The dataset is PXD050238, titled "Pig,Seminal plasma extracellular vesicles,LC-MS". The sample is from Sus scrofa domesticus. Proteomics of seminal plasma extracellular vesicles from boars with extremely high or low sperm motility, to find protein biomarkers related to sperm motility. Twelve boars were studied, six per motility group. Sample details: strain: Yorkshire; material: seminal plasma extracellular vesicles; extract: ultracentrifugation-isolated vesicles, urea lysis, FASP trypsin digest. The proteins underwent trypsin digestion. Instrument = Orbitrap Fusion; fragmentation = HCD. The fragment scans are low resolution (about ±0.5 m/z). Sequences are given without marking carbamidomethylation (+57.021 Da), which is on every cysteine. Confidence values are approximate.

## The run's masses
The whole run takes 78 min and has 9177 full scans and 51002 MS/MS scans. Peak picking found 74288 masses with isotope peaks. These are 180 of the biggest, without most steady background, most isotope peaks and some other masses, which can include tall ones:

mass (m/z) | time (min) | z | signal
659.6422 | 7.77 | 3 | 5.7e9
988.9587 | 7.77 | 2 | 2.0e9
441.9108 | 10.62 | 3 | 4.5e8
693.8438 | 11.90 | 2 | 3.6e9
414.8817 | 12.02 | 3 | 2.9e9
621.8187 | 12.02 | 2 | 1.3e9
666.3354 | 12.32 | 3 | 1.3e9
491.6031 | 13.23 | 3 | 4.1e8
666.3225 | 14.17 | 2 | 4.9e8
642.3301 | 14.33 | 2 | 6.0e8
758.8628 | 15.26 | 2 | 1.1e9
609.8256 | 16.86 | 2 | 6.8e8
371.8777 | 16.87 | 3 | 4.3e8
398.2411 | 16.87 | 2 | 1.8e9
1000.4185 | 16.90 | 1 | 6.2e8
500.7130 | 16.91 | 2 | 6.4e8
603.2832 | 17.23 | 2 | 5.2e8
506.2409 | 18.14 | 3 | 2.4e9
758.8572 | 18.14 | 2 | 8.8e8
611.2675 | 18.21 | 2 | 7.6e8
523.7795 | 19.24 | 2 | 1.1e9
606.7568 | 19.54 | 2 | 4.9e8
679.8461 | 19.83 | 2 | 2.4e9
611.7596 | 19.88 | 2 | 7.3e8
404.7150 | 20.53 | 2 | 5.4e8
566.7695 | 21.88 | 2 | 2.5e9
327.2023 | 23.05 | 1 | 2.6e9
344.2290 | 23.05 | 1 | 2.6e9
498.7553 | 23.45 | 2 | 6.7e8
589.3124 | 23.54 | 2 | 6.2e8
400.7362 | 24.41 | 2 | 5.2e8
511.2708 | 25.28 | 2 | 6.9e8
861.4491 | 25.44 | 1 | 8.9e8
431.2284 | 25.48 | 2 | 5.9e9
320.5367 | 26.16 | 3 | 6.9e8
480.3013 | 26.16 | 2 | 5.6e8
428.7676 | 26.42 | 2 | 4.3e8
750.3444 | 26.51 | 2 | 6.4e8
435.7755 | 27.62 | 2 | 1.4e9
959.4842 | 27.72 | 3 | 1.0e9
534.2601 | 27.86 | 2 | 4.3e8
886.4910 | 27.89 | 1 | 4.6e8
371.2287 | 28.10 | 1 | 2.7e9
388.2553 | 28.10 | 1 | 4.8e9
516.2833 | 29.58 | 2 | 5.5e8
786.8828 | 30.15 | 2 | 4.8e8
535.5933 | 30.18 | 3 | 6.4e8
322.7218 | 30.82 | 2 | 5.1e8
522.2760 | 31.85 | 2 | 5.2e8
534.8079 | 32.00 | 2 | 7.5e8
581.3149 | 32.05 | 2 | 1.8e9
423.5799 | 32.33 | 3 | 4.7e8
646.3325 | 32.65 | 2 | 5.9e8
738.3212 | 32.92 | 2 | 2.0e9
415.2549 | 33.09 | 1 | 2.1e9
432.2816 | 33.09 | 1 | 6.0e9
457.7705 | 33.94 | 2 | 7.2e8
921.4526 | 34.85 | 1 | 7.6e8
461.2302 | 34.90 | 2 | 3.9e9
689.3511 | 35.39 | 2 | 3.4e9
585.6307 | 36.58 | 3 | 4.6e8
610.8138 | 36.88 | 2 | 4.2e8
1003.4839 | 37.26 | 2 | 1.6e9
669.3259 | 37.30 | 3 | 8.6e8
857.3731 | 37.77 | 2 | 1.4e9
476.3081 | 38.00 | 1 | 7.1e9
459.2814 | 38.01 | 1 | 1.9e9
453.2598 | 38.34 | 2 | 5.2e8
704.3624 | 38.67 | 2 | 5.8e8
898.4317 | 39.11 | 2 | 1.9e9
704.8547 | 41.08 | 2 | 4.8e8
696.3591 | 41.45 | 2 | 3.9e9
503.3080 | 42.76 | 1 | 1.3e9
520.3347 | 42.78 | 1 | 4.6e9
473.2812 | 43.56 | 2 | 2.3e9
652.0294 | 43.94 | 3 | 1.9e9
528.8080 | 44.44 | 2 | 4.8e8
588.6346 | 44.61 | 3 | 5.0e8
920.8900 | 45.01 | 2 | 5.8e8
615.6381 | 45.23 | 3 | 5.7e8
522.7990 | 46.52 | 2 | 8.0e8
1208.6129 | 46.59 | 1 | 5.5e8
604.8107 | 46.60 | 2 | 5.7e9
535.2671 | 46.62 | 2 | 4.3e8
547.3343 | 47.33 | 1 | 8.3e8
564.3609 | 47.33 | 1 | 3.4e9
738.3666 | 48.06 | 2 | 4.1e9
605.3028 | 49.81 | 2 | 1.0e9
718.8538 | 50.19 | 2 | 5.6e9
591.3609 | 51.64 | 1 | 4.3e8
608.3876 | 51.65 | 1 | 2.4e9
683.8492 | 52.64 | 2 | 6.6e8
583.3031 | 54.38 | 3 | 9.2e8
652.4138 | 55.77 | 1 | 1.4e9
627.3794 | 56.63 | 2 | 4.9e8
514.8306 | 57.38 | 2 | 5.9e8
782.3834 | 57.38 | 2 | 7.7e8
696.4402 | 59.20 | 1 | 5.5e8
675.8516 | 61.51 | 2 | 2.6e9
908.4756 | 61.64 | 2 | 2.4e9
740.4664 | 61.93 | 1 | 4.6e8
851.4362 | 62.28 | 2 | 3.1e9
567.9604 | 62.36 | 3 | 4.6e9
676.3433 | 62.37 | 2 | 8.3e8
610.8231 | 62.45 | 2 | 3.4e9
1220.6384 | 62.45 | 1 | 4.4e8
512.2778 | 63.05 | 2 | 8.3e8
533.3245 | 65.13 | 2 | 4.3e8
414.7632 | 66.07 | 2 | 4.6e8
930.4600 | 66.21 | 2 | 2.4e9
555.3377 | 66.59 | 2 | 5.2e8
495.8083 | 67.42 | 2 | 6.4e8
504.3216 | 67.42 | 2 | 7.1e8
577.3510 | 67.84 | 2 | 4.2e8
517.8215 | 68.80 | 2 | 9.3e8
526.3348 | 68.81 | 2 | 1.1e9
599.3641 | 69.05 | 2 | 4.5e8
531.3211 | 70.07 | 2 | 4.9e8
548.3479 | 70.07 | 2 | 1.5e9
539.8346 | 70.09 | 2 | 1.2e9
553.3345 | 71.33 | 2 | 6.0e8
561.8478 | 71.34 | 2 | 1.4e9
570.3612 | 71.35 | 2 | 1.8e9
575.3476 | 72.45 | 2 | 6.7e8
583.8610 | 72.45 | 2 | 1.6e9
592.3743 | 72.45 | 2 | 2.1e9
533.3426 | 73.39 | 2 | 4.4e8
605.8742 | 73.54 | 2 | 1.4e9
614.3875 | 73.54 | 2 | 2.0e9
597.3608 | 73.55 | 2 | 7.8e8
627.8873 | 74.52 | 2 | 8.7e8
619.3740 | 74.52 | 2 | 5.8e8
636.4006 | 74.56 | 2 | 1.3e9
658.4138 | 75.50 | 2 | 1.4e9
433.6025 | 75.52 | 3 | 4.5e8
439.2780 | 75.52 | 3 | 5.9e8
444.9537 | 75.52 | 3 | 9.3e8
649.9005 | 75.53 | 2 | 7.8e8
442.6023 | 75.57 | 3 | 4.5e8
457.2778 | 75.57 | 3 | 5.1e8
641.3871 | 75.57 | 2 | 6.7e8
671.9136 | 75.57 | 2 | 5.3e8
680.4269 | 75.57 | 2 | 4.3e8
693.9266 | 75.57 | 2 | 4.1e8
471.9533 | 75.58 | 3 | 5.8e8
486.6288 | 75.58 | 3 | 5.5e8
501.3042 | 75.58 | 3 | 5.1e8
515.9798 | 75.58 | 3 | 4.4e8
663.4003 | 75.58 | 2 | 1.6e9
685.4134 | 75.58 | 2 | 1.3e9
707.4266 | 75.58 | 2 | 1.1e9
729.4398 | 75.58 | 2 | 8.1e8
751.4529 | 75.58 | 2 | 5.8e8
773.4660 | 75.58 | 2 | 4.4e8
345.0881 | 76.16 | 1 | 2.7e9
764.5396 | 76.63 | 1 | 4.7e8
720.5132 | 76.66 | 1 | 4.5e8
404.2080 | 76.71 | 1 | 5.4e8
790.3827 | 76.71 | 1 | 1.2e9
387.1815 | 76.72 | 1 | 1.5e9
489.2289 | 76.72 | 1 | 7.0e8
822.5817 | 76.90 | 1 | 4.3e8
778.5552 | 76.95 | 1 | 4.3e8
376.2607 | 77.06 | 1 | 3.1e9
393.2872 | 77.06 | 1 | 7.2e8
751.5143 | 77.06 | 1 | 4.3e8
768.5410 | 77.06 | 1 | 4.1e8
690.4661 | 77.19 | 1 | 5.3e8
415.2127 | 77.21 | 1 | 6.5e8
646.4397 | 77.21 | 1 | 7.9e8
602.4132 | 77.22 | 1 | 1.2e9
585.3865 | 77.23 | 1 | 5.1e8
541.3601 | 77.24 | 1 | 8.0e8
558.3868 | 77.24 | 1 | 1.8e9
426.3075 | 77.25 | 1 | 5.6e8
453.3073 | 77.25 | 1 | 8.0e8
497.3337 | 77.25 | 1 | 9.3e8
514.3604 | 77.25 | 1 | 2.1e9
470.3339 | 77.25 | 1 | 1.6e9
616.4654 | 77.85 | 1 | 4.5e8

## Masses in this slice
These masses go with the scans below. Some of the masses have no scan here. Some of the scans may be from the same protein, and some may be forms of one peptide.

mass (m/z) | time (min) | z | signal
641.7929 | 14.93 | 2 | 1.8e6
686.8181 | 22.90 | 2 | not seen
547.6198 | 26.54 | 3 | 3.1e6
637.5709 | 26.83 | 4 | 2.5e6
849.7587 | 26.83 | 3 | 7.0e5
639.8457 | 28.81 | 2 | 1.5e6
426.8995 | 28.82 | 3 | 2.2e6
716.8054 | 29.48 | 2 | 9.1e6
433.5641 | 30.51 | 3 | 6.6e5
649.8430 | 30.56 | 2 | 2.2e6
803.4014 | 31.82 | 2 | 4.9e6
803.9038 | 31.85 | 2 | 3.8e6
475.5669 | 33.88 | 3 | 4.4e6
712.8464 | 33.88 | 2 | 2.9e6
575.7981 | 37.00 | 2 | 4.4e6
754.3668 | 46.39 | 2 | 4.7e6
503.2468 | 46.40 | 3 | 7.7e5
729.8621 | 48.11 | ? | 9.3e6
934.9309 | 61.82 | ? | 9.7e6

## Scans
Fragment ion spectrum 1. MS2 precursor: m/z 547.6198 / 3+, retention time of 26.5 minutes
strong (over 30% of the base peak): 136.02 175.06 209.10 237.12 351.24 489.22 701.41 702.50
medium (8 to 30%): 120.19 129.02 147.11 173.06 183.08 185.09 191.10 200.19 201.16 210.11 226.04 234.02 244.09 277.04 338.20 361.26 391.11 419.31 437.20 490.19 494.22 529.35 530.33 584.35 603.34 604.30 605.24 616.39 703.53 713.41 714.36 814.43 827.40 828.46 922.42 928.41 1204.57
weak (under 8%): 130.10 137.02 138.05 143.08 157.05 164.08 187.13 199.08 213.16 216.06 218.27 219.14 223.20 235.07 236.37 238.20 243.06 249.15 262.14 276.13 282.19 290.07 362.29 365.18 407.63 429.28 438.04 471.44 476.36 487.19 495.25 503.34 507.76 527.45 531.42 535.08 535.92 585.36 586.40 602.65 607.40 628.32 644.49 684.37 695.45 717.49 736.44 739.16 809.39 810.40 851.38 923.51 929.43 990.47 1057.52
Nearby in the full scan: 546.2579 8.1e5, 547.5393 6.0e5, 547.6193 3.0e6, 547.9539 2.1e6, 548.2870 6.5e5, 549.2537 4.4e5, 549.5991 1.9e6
Fragment matches: 120.19 (imm. F), 175.06 (y1), 209.10 (a2), 237.12 (b2), 290.07 (y2), 338.20 (b3), 351.24 (y6++), 361.26 (y3), 407.63 (y7++), 419.31 (b4-H2O), 437.20 (b4), 489.22 (y4), 490.19 (y4 isotope), 529.35 (y9++), 584.35 (b5), 585.36 (b5 isotope), 604.30 (y5), 605.24 (y5 isotope), 684.37 (y6-NH3), 701.41 (y6), 702.50 (y6 isotope), 713.41 (b6), 714.36 (b6 isotope), 809.39 (b7-H2O), 814.43 (y7), 827.40 (b7), 828.46 (b7 isotope), 922.42 (b8-H2O), 923.51 (b8-H2O isotope), 928.41 (y8), 929.43 (y8 isotope), 1057.52 (y9), 1204.57 (y10)
Possible peptides:
1. HVTVFENLPDKADR [confident]

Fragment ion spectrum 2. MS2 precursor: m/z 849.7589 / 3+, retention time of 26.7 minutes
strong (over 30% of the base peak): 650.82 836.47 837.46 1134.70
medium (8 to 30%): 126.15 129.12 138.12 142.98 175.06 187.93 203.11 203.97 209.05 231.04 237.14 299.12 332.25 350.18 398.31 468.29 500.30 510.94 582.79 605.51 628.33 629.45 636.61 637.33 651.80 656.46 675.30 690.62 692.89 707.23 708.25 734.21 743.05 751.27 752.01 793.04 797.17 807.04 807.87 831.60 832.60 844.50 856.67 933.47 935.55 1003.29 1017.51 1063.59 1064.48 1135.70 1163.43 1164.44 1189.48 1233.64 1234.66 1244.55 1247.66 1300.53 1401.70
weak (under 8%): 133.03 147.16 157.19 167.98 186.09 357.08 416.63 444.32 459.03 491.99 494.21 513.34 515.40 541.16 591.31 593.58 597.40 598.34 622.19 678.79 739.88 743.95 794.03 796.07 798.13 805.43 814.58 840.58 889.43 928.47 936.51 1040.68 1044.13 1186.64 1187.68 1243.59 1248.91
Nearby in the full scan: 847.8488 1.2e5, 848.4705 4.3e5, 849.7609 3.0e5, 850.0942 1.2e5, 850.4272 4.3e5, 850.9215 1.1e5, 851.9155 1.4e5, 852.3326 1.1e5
Fragment matches: 129.12 (a1), 157.19 (y1-H2O), 175.06 (y1), 237.14 (b2-NH3), 299.12 (b5++), 444.32 (y4), 468.29 (b4), 515.40 (y5), 597.40 (b5), 650.82 (b10++), 692.89 (y13++), 707.23 (b11++), 743.05 (b12++), 807.04 (b13++), 836.47 (y8), 837.46 (y8 isotope), 856.67 (b14++), 889.43 (b7), 935.55 (y9), 936.51 (y9 isotope), 1040.68 (y18++), 1063.59 (y10), 1134.70 (y11), 1135.70 (y11 isotope), 1163.43 (b9), 1164.44 (b9 isotope), 1247.66 (y12), 1300.53 (b10)
Possible peptides:
1. RPVDEYENCHLAQVPSHAVVAR [confident]

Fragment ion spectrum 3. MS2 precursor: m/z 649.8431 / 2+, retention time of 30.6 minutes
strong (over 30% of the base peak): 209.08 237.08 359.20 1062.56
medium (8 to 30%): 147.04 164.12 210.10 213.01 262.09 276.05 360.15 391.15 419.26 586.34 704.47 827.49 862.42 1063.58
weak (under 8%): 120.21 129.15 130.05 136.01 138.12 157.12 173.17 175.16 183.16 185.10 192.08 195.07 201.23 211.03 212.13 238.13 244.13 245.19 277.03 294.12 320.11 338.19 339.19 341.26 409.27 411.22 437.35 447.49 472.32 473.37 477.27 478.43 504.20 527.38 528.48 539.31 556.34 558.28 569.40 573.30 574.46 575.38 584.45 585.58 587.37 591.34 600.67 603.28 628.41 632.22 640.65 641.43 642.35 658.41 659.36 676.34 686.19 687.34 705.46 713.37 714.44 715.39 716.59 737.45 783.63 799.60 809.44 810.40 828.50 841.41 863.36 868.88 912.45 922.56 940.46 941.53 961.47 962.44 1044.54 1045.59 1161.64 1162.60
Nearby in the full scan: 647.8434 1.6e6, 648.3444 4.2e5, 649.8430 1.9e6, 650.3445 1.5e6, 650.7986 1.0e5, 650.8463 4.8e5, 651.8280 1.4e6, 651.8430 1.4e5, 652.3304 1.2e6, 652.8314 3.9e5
Compared with scan 1, the neutral mass is about 342.17 Da lighter. The peaks in common include scan 1's b2, b3, b4, b5, b6 and b7. Moved by the same mass: that scan's y4 to 147.04 (y1 here), y5 to 262.09 (y2 here), y6 to 359.20 (y3 here), y7 to 472.32 (y4 here), y8 to 586.34 (y5 here).
Fragment matches: 129.15 (y1-H2O), 147.04 (y1), 209.08 (a2), 237.08 (b2), 244.13 (y2-H2O), 262.09 (y2), 320.11 (b3-H2O), 338.19 (b3), 359.20 (y3), 360.15 (y3 isotope), 409.27 (a4), 419.26 (b4-H2O), 437.35 (b4), 472.32 (y4), 473.37 (y4 isotope), 556.34 (a5), 584.45 (b5), 585.58 (b5 isotope), 586.34 (y5), 587.37 (y5 isotope), 713.37 (b6), 714.44 (b6 isotope), 715.39 (y6), 809.44 (b7-H2O), 827.49 (b7), 828.50 (b7 isotope), 862.42 (y7), 863.36 (y7 isotope), 922.56 (b8-H2O), 940.46 (b8), 941.53 (b8 isotope), 961.47 (y8), 962.44 (y8 isotope), 1044.54 (y9-H2O), 1062.56 (y9), 1063.58 (y9 isotope), 1161.64 (y10), 1162.60 (y10 isotope)
Possible peptides:
1. HVTVFENLPDK [confident]

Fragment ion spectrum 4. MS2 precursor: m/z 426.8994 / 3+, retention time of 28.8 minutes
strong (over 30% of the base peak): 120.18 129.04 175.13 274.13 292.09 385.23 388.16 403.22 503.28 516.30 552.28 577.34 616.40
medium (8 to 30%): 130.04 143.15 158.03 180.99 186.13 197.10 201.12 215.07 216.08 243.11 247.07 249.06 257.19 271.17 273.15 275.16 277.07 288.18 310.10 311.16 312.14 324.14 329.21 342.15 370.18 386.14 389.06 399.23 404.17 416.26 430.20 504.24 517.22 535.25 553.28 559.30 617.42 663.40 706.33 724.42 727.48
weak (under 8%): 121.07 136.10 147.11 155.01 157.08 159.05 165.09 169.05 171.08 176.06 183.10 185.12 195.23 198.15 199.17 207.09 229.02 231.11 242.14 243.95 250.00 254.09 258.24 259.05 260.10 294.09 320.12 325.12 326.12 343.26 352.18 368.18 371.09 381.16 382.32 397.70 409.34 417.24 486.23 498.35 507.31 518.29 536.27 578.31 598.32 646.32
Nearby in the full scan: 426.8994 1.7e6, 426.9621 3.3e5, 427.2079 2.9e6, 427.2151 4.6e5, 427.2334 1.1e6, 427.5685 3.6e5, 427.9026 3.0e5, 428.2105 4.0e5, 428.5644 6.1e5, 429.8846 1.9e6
Fragment matches: 120.18 (imm. F), 157.08 (y1-H2O), 158.03 (a2 or y1-NH3), 169.05 (b2-NH3), 175.13 (y1), 186.13 (b2), 271.17 (y2-NH3), 273.15 (b3), 288.18 (y2), 370.18 (b4-H2O), 388.16 (b4), 389.06 (b4 isotope), 399.23 (y3-NH3), 416.26 (y3), 417.24 (y3 isotope), 486.23 (y4-NH3), 503.28 (y4), 504.24 (y4 isotope), 535.25 (b5), 536.27 (b5 isotope), 616.40 (y5), 617.42 (y5 isotope), 663.40 (b6)
Possible peptides:
1. KGSDFQLSQLR [confident]

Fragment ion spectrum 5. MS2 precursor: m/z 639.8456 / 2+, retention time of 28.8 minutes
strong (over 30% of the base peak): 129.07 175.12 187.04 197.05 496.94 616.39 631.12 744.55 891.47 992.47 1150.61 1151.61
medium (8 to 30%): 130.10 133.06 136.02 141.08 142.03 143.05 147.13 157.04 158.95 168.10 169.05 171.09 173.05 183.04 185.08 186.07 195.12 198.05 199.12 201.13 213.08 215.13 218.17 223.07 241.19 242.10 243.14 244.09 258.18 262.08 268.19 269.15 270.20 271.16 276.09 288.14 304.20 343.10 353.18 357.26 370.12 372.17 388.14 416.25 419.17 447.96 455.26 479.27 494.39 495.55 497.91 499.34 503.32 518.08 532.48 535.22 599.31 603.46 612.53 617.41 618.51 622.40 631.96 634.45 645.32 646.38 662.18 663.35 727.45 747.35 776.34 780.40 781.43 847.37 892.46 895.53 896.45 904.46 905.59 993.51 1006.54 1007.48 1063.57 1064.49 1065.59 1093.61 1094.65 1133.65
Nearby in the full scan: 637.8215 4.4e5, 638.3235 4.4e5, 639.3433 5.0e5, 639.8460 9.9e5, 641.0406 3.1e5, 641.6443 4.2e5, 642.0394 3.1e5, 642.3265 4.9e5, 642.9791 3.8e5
The same neutral mass as scan 4, in a different charge state and at about the same time. Shared peaks include scan 4's b4, b5, b6, y1, y2, y3, y4 and y5.
Fragment matches: 168.10 (b2-H2O), 169.05 (b2-NH3), 175.12 (y1), 271.16 (y2-NH3), 288.14 (y2), 370.12 (b4-H2O), 388.14 (b4), 416.25 (y3), 503.32 (y4), 535.22 (b5), 616.39 (y5), 617.41 (y5 isotope), 631.12 (p-H2O++), 645.32 (b6-H2O), 663.35 (b6), 727.45 (y6-NH3), 744.55 (y6), 776.34 (b7), 891.47 (y7), 892.46 (y7 isotope), 1006.54 (y8), 1007.48 (y8 isotope), 1093.61 (y9), 1094.65 (y9 isotope), 1150.61 (y10), 1151.61 (y10 isotope)
Possible peptides:
1. KGSDFQLSQLR [confident]

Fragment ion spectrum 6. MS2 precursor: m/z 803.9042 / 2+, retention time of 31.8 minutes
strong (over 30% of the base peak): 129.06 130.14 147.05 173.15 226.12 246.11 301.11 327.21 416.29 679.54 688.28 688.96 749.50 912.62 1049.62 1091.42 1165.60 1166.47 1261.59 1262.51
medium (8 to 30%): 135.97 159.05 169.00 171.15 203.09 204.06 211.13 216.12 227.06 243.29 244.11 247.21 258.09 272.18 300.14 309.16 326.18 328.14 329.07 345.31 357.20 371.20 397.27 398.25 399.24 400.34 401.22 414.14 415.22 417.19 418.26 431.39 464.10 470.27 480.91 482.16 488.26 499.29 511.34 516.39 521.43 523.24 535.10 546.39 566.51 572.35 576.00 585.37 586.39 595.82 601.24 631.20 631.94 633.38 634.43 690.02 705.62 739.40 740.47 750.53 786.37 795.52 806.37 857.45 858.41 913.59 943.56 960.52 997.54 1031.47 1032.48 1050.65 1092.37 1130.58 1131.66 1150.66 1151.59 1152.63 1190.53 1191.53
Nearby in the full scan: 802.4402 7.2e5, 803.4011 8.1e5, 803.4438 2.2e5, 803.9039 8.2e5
Fragment matches: 129.06 (y1-H2O), 135.97 (imm. Y), 147.05 (y1), 203.09 (a2), 246.11 (y2), 300.14 (a3), 327.21 (y3-H2O), 328.14 (b3), 345.31 (y3), 416.29 (y4), 417.19 (y4 isotope), 576.00 (y10++), 586.39 (y6), 688.28 (y12++), 749.50 (y7), 857.45 (b7), 858.41 (b7 isotope), 912.62 (y8), 913.59 (y8 isotope), 1049.62 (y9), 1091.42 (b9), 1092.37 (b9 isotope), 1150.66 (y10), 1190.53 (b10), 1191.53 (b10 isotope), 1261.59 (b11), 1262.51 (b11 isotope)
Possible peptides:
1. DDPQTHYYAVAVVK with an M+1 precursor [confident]

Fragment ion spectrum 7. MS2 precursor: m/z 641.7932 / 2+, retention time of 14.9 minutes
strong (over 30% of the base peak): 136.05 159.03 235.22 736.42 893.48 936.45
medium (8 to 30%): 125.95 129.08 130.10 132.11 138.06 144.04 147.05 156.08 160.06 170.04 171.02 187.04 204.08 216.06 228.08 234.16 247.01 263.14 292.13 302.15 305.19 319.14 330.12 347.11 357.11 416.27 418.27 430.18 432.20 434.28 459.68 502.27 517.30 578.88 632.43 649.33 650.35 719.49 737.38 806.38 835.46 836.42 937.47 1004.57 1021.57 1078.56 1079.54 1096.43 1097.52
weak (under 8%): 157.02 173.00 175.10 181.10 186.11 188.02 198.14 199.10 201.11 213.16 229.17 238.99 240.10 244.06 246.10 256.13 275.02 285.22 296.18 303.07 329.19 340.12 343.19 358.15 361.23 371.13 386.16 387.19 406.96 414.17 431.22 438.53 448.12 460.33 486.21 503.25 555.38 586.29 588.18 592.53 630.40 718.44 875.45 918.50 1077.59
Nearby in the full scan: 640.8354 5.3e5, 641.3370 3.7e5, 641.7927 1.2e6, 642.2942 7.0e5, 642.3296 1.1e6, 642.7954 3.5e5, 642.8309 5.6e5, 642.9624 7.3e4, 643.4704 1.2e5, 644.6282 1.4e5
Fragment matches: 129.08 (y1-H2O), 130.10 (y1-NH3), 147.05 (y1), 234.16 (y2), 305.19 (y3), 319.14 (a2), 329.19 (b2-H2O), 347.11 (b2), 418.27 (y8++), 430.18 (b3-H2O), 434.28 (y4), 448.12 (b3), 649.33 (y6), 650.35 (y6 isotope), 718.44 (y7-H2O), 736.42 (y7), 737.38 (y7 isotope), 835.46 (y8), 836.42 (y8 isotope), 918.50 (y9-H2O), 936.45 (y9), 937.47 (y9 isotope), 1096.43 (y10), 1097.52 (y10 isotope)
Possible peptides:
1. WCTVSSQEASK [confident]

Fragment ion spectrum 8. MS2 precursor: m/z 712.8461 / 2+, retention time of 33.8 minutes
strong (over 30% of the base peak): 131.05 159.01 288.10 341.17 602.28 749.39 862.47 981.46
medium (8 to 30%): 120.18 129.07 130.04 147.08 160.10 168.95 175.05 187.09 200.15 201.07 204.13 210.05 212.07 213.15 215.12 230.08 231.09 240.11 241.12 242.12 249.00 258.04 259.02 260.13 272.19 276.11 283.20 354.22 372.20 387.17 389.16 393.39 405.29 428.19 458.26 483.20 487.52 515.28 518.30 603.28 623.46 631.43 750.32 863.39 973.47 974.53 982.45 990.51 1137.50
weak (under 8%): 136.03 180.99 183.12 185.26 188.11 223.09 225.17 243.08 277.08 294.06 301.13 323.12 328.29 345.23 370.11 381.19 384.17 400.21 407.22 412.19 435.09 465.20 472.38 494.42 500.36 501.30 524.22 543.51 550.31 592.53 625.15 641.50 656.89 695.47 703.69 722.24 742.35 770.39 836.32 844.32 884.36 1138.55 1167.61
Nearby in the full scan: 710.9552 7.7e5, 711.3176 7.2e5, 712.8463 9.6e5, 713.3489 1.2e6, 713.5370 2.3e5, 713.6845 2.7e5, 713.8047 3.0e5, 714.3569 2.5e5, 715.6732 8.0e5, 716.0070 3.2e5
Fragment matches: 120.18 (imm. F), 129.07 (y1-H2O), 131.05 (a2), 147.08 (y1), 159.01 (b2), 187.09 (y2-NH3), 204.13 (y2), 288.10 (b3), 323.12 (y3-H2O), 341.17 (y3), 407.22 (a4), 428.19 (y4), 435.09 (b4), 515.28 (y5), 602.28 (y6), 603.28 (y6 isotope), 749.39 (y7), 750.32 (y7 isotope), 844.32 (y8-H2O), 862.47 (y8), 863.39 (y8 isotope), 973.47 (y9-NH3), 974.53 (y9-NH3 isotope), 990.51 (y9), 1137.50 (y10), 1138.55 (y10 isotope)
Possible peptides:
1. SAEFQLFSSSHGK [confident]

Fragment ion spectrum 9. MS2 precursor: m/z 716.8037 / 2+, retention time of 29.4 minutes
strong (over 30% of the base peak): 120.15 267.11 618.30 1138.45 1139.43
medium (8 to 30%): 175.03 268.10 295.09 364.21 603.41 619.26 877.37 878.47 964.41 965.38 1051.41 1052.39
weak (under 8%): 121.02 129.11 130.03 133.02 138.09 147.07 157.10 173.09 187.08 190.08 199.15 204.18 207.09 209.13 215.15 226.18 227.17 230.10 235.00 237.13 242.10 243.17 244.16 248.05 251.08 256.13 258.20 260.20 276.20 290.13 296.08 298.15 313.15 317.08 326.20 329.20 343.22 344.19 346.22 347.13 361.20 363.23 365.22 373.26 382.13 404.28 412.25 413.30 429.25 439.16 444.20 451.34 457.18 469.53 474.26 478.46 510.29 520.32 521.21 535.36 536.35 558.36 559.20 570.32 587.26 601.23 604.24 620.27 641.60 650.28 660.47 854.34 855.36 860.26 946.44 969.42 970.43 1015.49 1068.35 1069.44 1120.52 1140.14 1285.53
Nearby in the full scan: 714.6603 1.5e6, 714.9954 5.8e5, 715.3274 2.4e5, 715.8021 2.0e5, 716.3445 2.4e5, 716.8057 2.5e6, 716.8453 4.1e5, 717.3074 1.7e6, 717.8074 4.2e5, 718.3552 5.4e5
Fragment matches: 157.10 (y1-H2O), 175.03 (y1), 267.11 (a2), 290.13 (y2), 295.09 (b2), 343.22 (y3-H2O), 344.19 (y3-NH3), 361.20 (y3), 364.21 (b3-H2O), 365.22 (b3-H2O isotope), 382.13 (b3), 521.21 (y4), 601.23 (y5-NH3), 618.30 (y5), 619.26 (y5 isotope), 877.37 (y7), 878.47 (y7 isotope), 946.44 (y8-H2O), 964.41 (y8), 965.38 (y8 isotope), 1051.41 (y9), 1052.39 (y9 isotope), 1120.52 (y10-H2O), 1138.45 (y10), 1139.43 (y10 isotope), 1285.53 (y11)
Possible peptides:
1. FFSSSCVPCADR [confident]

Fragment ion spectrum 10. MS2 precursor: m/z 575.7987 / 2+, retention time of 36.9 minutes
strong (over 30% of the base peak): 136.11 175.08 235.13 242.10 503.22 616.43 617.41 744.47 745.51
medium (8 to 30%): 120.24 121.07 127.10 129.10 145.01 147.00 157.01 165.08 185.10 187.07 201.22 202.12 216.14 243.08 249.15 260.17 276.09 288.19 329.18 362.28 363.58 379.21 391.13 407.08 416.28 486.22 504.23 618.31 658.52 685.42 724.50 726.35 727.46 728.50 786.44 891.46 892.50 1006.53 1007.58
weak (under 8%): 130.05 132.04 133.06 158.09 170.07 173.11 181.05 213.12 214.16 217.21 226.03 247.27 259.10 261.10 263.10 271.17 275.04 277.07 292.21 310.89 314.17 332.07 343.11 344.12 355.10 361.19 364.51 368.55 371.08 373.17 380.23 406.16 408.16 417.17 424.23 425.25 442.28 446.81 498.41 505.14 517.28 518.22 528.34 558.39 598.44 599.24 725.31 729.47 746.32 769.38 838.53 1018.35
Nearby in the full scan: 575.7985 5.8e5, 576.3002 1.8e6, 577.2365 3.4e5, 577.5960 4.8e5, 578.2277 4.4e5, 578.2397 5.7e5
Against scan 4, this peptide measures about 128.09 Da lighter. The peaks in common include that scan's y1, y2, y3, y4 and y5. Moved by the same mass: scan 4's b3 to 145.01 (b2 here), b4 to 260.17 (b3 here), b5 to 407.08 (b4 here).
Fragment matches: 127.10 (b2-H2O), 145.01 (b2), 157.01 (y1-H2O), 175.08 (y1), 242.10 (b3-H2O), 260.17 (b3), 271.17 (y2-NH3), 288.19 (y2), 379.21 (a4), 407.08 (b4), 416.28 (y3), 486.22 (y4-NH3), 503.22 (y4), 504.23 (y4 isotope), 517.28 (b5-H2O), 598.44 (y5-H2O), 616.43 (y5), 617.41 (y5 isotope), 744.47 (y6), 745.51 (y6 isotope), 891.46 (y7), 892.50 (y7 isotope), 1006.53 (y8)
Possible peptides:
1. GSDFQLSQLR [confident]

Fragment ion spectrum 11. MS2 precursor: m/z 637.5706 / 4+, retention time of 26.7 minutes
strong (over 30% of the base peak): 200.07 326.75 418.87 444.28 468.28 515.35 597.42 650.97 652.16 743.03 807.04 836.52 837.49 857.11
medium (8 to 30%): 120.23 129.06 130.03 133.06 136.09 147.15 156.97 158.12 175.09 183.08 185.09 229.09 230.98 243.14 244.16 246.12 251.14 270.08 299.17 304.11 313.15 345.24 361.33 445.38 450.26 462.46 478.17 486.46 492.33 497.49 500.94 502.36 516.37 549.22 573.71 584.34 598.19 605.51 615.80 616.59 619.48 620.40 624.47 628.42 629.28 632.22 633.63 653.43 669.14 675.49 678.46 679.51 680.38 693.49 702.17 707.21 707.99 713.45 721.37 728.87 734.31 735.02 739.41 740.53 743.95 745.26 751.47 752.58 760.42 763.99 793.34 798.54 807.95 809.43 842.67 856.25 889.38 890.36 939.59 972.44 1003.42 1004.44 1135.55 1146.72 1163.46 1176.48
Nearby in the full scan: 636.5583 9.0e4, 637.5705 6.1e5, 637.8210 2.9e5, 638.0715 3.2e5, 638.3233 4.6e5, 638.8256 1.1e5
Same neutral mass as scan 2, at another charge and at about the same time. Shared peaks include that scan's b7, b9, b12++, b13++, y1, y4, y5 and y8.
Fragment matches: 136.09 (imm. Y), 175.09 (y1), 246.12 (y2), 299.17 (b5++), 326.75 (y6++), 345.24 (y3), 418.87 (y8++), 444.28 (y4), 450.26 (b4-H2O), 468.28 (b4), 502.36 (b8++), 515.35 (y5), 516.37 (y5 isotope), 597.42 (b5), 624.47 (y12++), 650.97 (b10++ or y17+++), 739.41 (y7), 740.53 (y7 isotope), 743.03 (b12++), 760.42 (b6), 807.04 (b13++), 836.52 (y8), 837.49 (y8 isotope), 889.38 (b7), 890.36 (b7 isotope), 1003.42 (b8), 1004.44 (b8 isotope), 1135.55 (a9), 1163.46 (b9)
Possible peptides:
1. RPVDEYENCHLAQVPSHAVVAR [confident]

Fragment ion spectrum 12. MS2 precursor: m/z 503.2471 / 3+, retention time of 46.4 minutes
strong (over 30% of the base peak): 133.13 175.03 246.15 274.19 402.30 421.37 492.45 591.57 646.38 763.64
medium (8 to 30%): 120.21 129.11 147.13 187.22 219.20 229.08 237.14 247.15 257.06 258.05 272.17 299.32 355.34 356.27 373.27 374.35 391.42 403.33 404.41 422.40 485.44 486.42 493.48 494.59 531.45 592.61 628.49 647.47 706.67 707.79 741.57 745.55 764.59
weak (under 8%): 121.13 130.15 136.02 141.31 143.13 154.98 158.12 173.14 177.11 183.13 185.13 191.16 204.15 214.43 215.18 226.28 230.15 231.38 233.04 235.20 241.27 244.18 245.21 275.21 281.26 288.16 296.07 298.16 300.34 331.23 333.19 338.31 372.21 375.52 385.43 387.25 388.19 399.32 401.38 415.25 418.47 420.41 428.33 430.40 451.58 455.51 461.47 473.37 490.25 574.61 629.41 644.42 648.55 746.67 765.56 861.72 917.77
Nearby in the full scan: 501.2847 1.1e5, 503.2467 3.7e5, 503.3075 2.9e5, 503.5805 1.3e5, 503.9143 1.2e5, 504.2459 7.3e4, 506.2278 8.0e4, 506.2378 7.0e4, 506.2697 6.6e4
Fragment matches: 120.21 (imm. F), 133.13 (a1), 175.03 (y1), 246.15 (a2), 274.19 (y2 or b2), 373.27 (b6++ or y7-H2O++), 402.30 (b3), 403.33 (b3 isotope), 421.37 (y3), 422.40 (y3 isotope), 492.45 (y4), 493.48 (y4 isotope), 531.45 (b4), 591.57 (y5), 592.61 (y5 isotope), 646.38 (b5), 647.47 (b5 isotope), 706.67 (y6), 707.79 (y6 isotope), 745.55 (b6 or y7-H2O), 763.64 (y7), 764.59 (y7 isotope)
Possible peptides:
1. CLQEDVGDVAFVR [confident]

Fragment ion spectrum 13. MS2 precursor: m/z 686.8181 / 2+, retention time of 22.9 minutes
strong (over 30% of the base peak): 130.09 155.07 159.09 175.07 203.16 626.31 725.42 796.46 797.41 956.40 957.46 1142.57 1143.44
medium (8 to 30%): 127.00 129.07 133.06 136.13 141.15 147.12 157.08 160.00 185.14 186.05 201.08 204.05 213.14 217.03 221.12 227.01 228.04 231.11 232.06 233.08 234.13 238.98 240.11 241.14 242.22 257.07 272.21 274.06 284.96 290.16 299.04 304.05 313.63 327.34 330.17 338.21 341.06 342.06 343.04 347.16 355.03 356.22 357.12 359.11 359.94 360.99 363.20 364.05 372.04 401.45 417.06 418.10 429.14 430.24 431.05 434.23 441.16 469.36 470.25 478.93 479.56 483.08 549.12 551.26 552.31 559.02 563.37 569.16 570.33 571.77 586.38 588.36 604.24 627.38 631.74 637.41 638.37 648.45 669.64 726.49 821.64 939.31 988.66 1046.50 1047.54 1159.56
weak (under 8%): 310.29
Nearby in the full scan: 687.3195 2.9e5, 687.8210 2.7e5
Fragment matches: 157.08 (y1-H2O), 159.09 (imm. W), 175.07 (y1), 203.16 (a2), 213.14 (b2-H2O), 231.11 (b2), 304.05 (y2), 417.06 (b3), 441.16 (y3), 478.93 (y8++), 552.31 (y4-NH3), 569.16 (y4), 626.31 (y5), 627.38 (y5 isotope), 637.41 (y10++), 725.42 (y6), 726.49 (y6 isotope), 796.46 (y7), 797.41 (y7 isotope), 956.40 (y8), 957.46 (y8 isotope), 1142.57 (y9), 1143.44 (y9 isotope)
Possible peptides:
1. VMWCAVGQHER [confident]

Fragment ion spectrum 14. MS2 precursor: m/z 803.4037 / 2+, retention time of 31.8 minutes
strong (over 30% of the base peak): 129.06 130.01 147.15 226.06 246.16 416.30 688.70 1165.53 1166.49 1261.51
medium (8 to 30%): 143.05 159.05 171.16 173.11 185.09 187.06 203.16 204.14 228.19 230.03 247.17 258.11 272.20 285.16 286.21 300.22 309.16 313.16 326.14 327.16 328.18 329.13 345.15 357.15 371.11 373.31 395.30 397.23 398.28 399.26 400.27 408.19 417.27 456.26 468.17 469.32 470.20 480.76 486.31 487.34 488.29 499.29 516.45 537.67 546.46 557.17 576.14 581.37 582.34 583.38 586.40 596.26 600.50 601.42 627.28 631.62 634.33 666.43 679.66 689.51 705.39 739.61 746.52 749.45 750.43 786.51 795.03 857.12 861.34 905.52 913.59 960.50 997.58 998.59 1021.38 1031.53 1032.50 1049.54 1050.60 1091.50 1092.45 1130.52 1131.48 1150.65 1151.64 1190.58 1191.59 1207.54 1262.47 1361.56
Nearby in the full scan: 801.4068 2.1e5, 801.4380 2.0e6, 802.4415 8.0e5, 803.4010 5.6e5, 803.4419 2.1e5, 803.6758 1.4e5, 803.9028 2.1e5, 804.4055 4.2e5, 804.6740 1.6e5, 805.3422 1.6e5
Fragment matches: 129.06 (y1-H2O), 147.15 (y1), 203.16 (a2), 228.19 (y2-H2O), 246.16 (y2), 345.15 (y3), 416.30 (y4), 456.26 (b4), 557.17 (b5), 586.40 (y6), 688.70 (y12++), 749.45 (y7), 750.43 (y7 isotope), 1049.54 (y9), 1050.60 (y9 isotope), 1091.50 (b9), 1092.45 (b9 isotope), 1150.65 (y10), 1151.64 (y10 isotope), 1190.58 (b10), 1191.59 (b10 isotope), 1261.51 (b11), 1262.47 (b11 isotope)
Possible peptides:
1. DDPQTHYYAVAVVK [confident]

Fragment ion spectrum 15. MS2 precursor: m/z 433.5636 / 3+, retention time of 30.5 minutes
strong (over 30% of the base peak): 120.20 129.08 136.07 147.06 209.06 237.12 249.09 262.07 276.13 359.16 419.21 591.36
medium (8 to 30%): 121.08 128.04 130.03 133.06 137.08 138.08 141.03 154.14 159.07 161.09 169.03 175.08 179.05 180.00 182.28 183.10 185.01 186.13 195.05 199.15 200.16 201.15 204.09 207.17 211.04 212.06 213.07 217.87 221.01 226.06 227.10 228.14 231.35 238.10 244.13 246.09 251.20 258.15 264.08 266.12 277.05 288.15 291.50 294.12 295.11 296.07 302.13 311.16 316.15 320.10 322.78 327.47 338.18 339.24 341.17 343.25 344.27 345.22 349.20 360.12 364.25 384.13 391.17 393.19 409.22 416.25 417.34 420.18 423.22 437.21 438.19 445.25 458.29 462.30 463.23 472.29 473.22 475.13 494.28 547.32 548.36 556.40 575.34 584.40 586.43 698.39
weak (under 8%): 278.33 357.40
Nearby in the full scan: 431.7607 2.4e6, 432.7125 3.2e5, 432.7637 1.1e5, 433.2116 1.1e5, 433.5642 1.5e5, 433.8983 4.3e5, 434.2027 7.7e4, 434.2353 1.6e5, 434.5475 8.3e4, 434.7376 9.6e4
Same neutral mass as scan 3, in a different charge state and at about the same time. Recurring here: that scan's b2, b3, b4, y1, y2, y3 and y4.
Fragment matches: 120.20 (imm. F), 129.08 (y1-H2O), 147.06 (y1), 209.06 (a2), 237.12 (b2), 244.13 (y2-H2O), 262.07 (y2), 320.10 (b3-H2O), 338.18 (b3), 357.40 (b6++), 359.16 (y3), 360.12 (y3 isotope), 419.21 (b4-H2O), 420.18 (b4-H2O isotope), 437.21 (b4), 472.29 (y4)
Possible peptides:
1. HVTVFENLPDK [confident]

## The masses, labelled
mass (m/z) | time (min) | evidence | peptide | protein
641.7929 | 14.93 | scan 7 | WCTVSSQEASK | INHCA
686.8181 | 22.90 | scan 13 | VMWCAVGQHER | INHCA
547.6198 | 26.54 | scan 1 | HVTVFENLPDKADR | INHCA
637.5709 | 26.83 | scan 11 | RPVDEYENCHLAQVPSHAVVAR | a variant or close relative of INHCA
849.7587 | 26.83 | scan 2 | RPVDEYENCHLAQVPSHAVVAR | a variant or close relative of INHCA
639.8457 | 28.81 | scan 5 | KGSDFQLSQLR | INHCA
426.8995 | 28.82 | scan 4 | KGSDFQLSQLR | INHCA
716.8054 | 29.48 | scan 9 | FFSSSCVPCADR | INHCA
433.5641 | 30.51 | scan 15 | HVTVFENLPDK | INHCA
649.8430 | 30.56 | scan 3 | HVTVFENLPDK | INHCA
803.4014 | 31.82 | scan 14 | DDPQTHYYAVAVVK | INHCA
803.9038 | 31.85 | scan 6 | DDPQTHYYAVAVVK with an M+1 precursor | INHCA
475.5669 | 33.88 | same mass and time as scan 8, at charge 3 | SAEFQLFSSSHGK | INHCA
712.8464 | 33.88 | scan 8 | SAEFQLFSSSHGK | INHCA
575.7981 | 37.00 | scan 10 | GSDFQLSQLR | INHCA
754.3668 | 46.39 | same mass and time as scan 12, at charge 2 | CLQEDVGDVAFVR | INHCA
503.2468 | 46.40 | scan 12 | CLQEDVGDVAFVR | INHCA
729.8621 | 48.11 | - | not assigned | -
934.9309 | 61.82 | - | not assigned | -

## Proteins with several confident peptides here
- Scans 1, 2, 3, 4, 5, 6, 7, 8, 9, 10, 11, 12, 13, 14 and 15: 11 peptides of Inhibitor of carbonic anhydrase (INHCA, Q29545) or of its close relatives.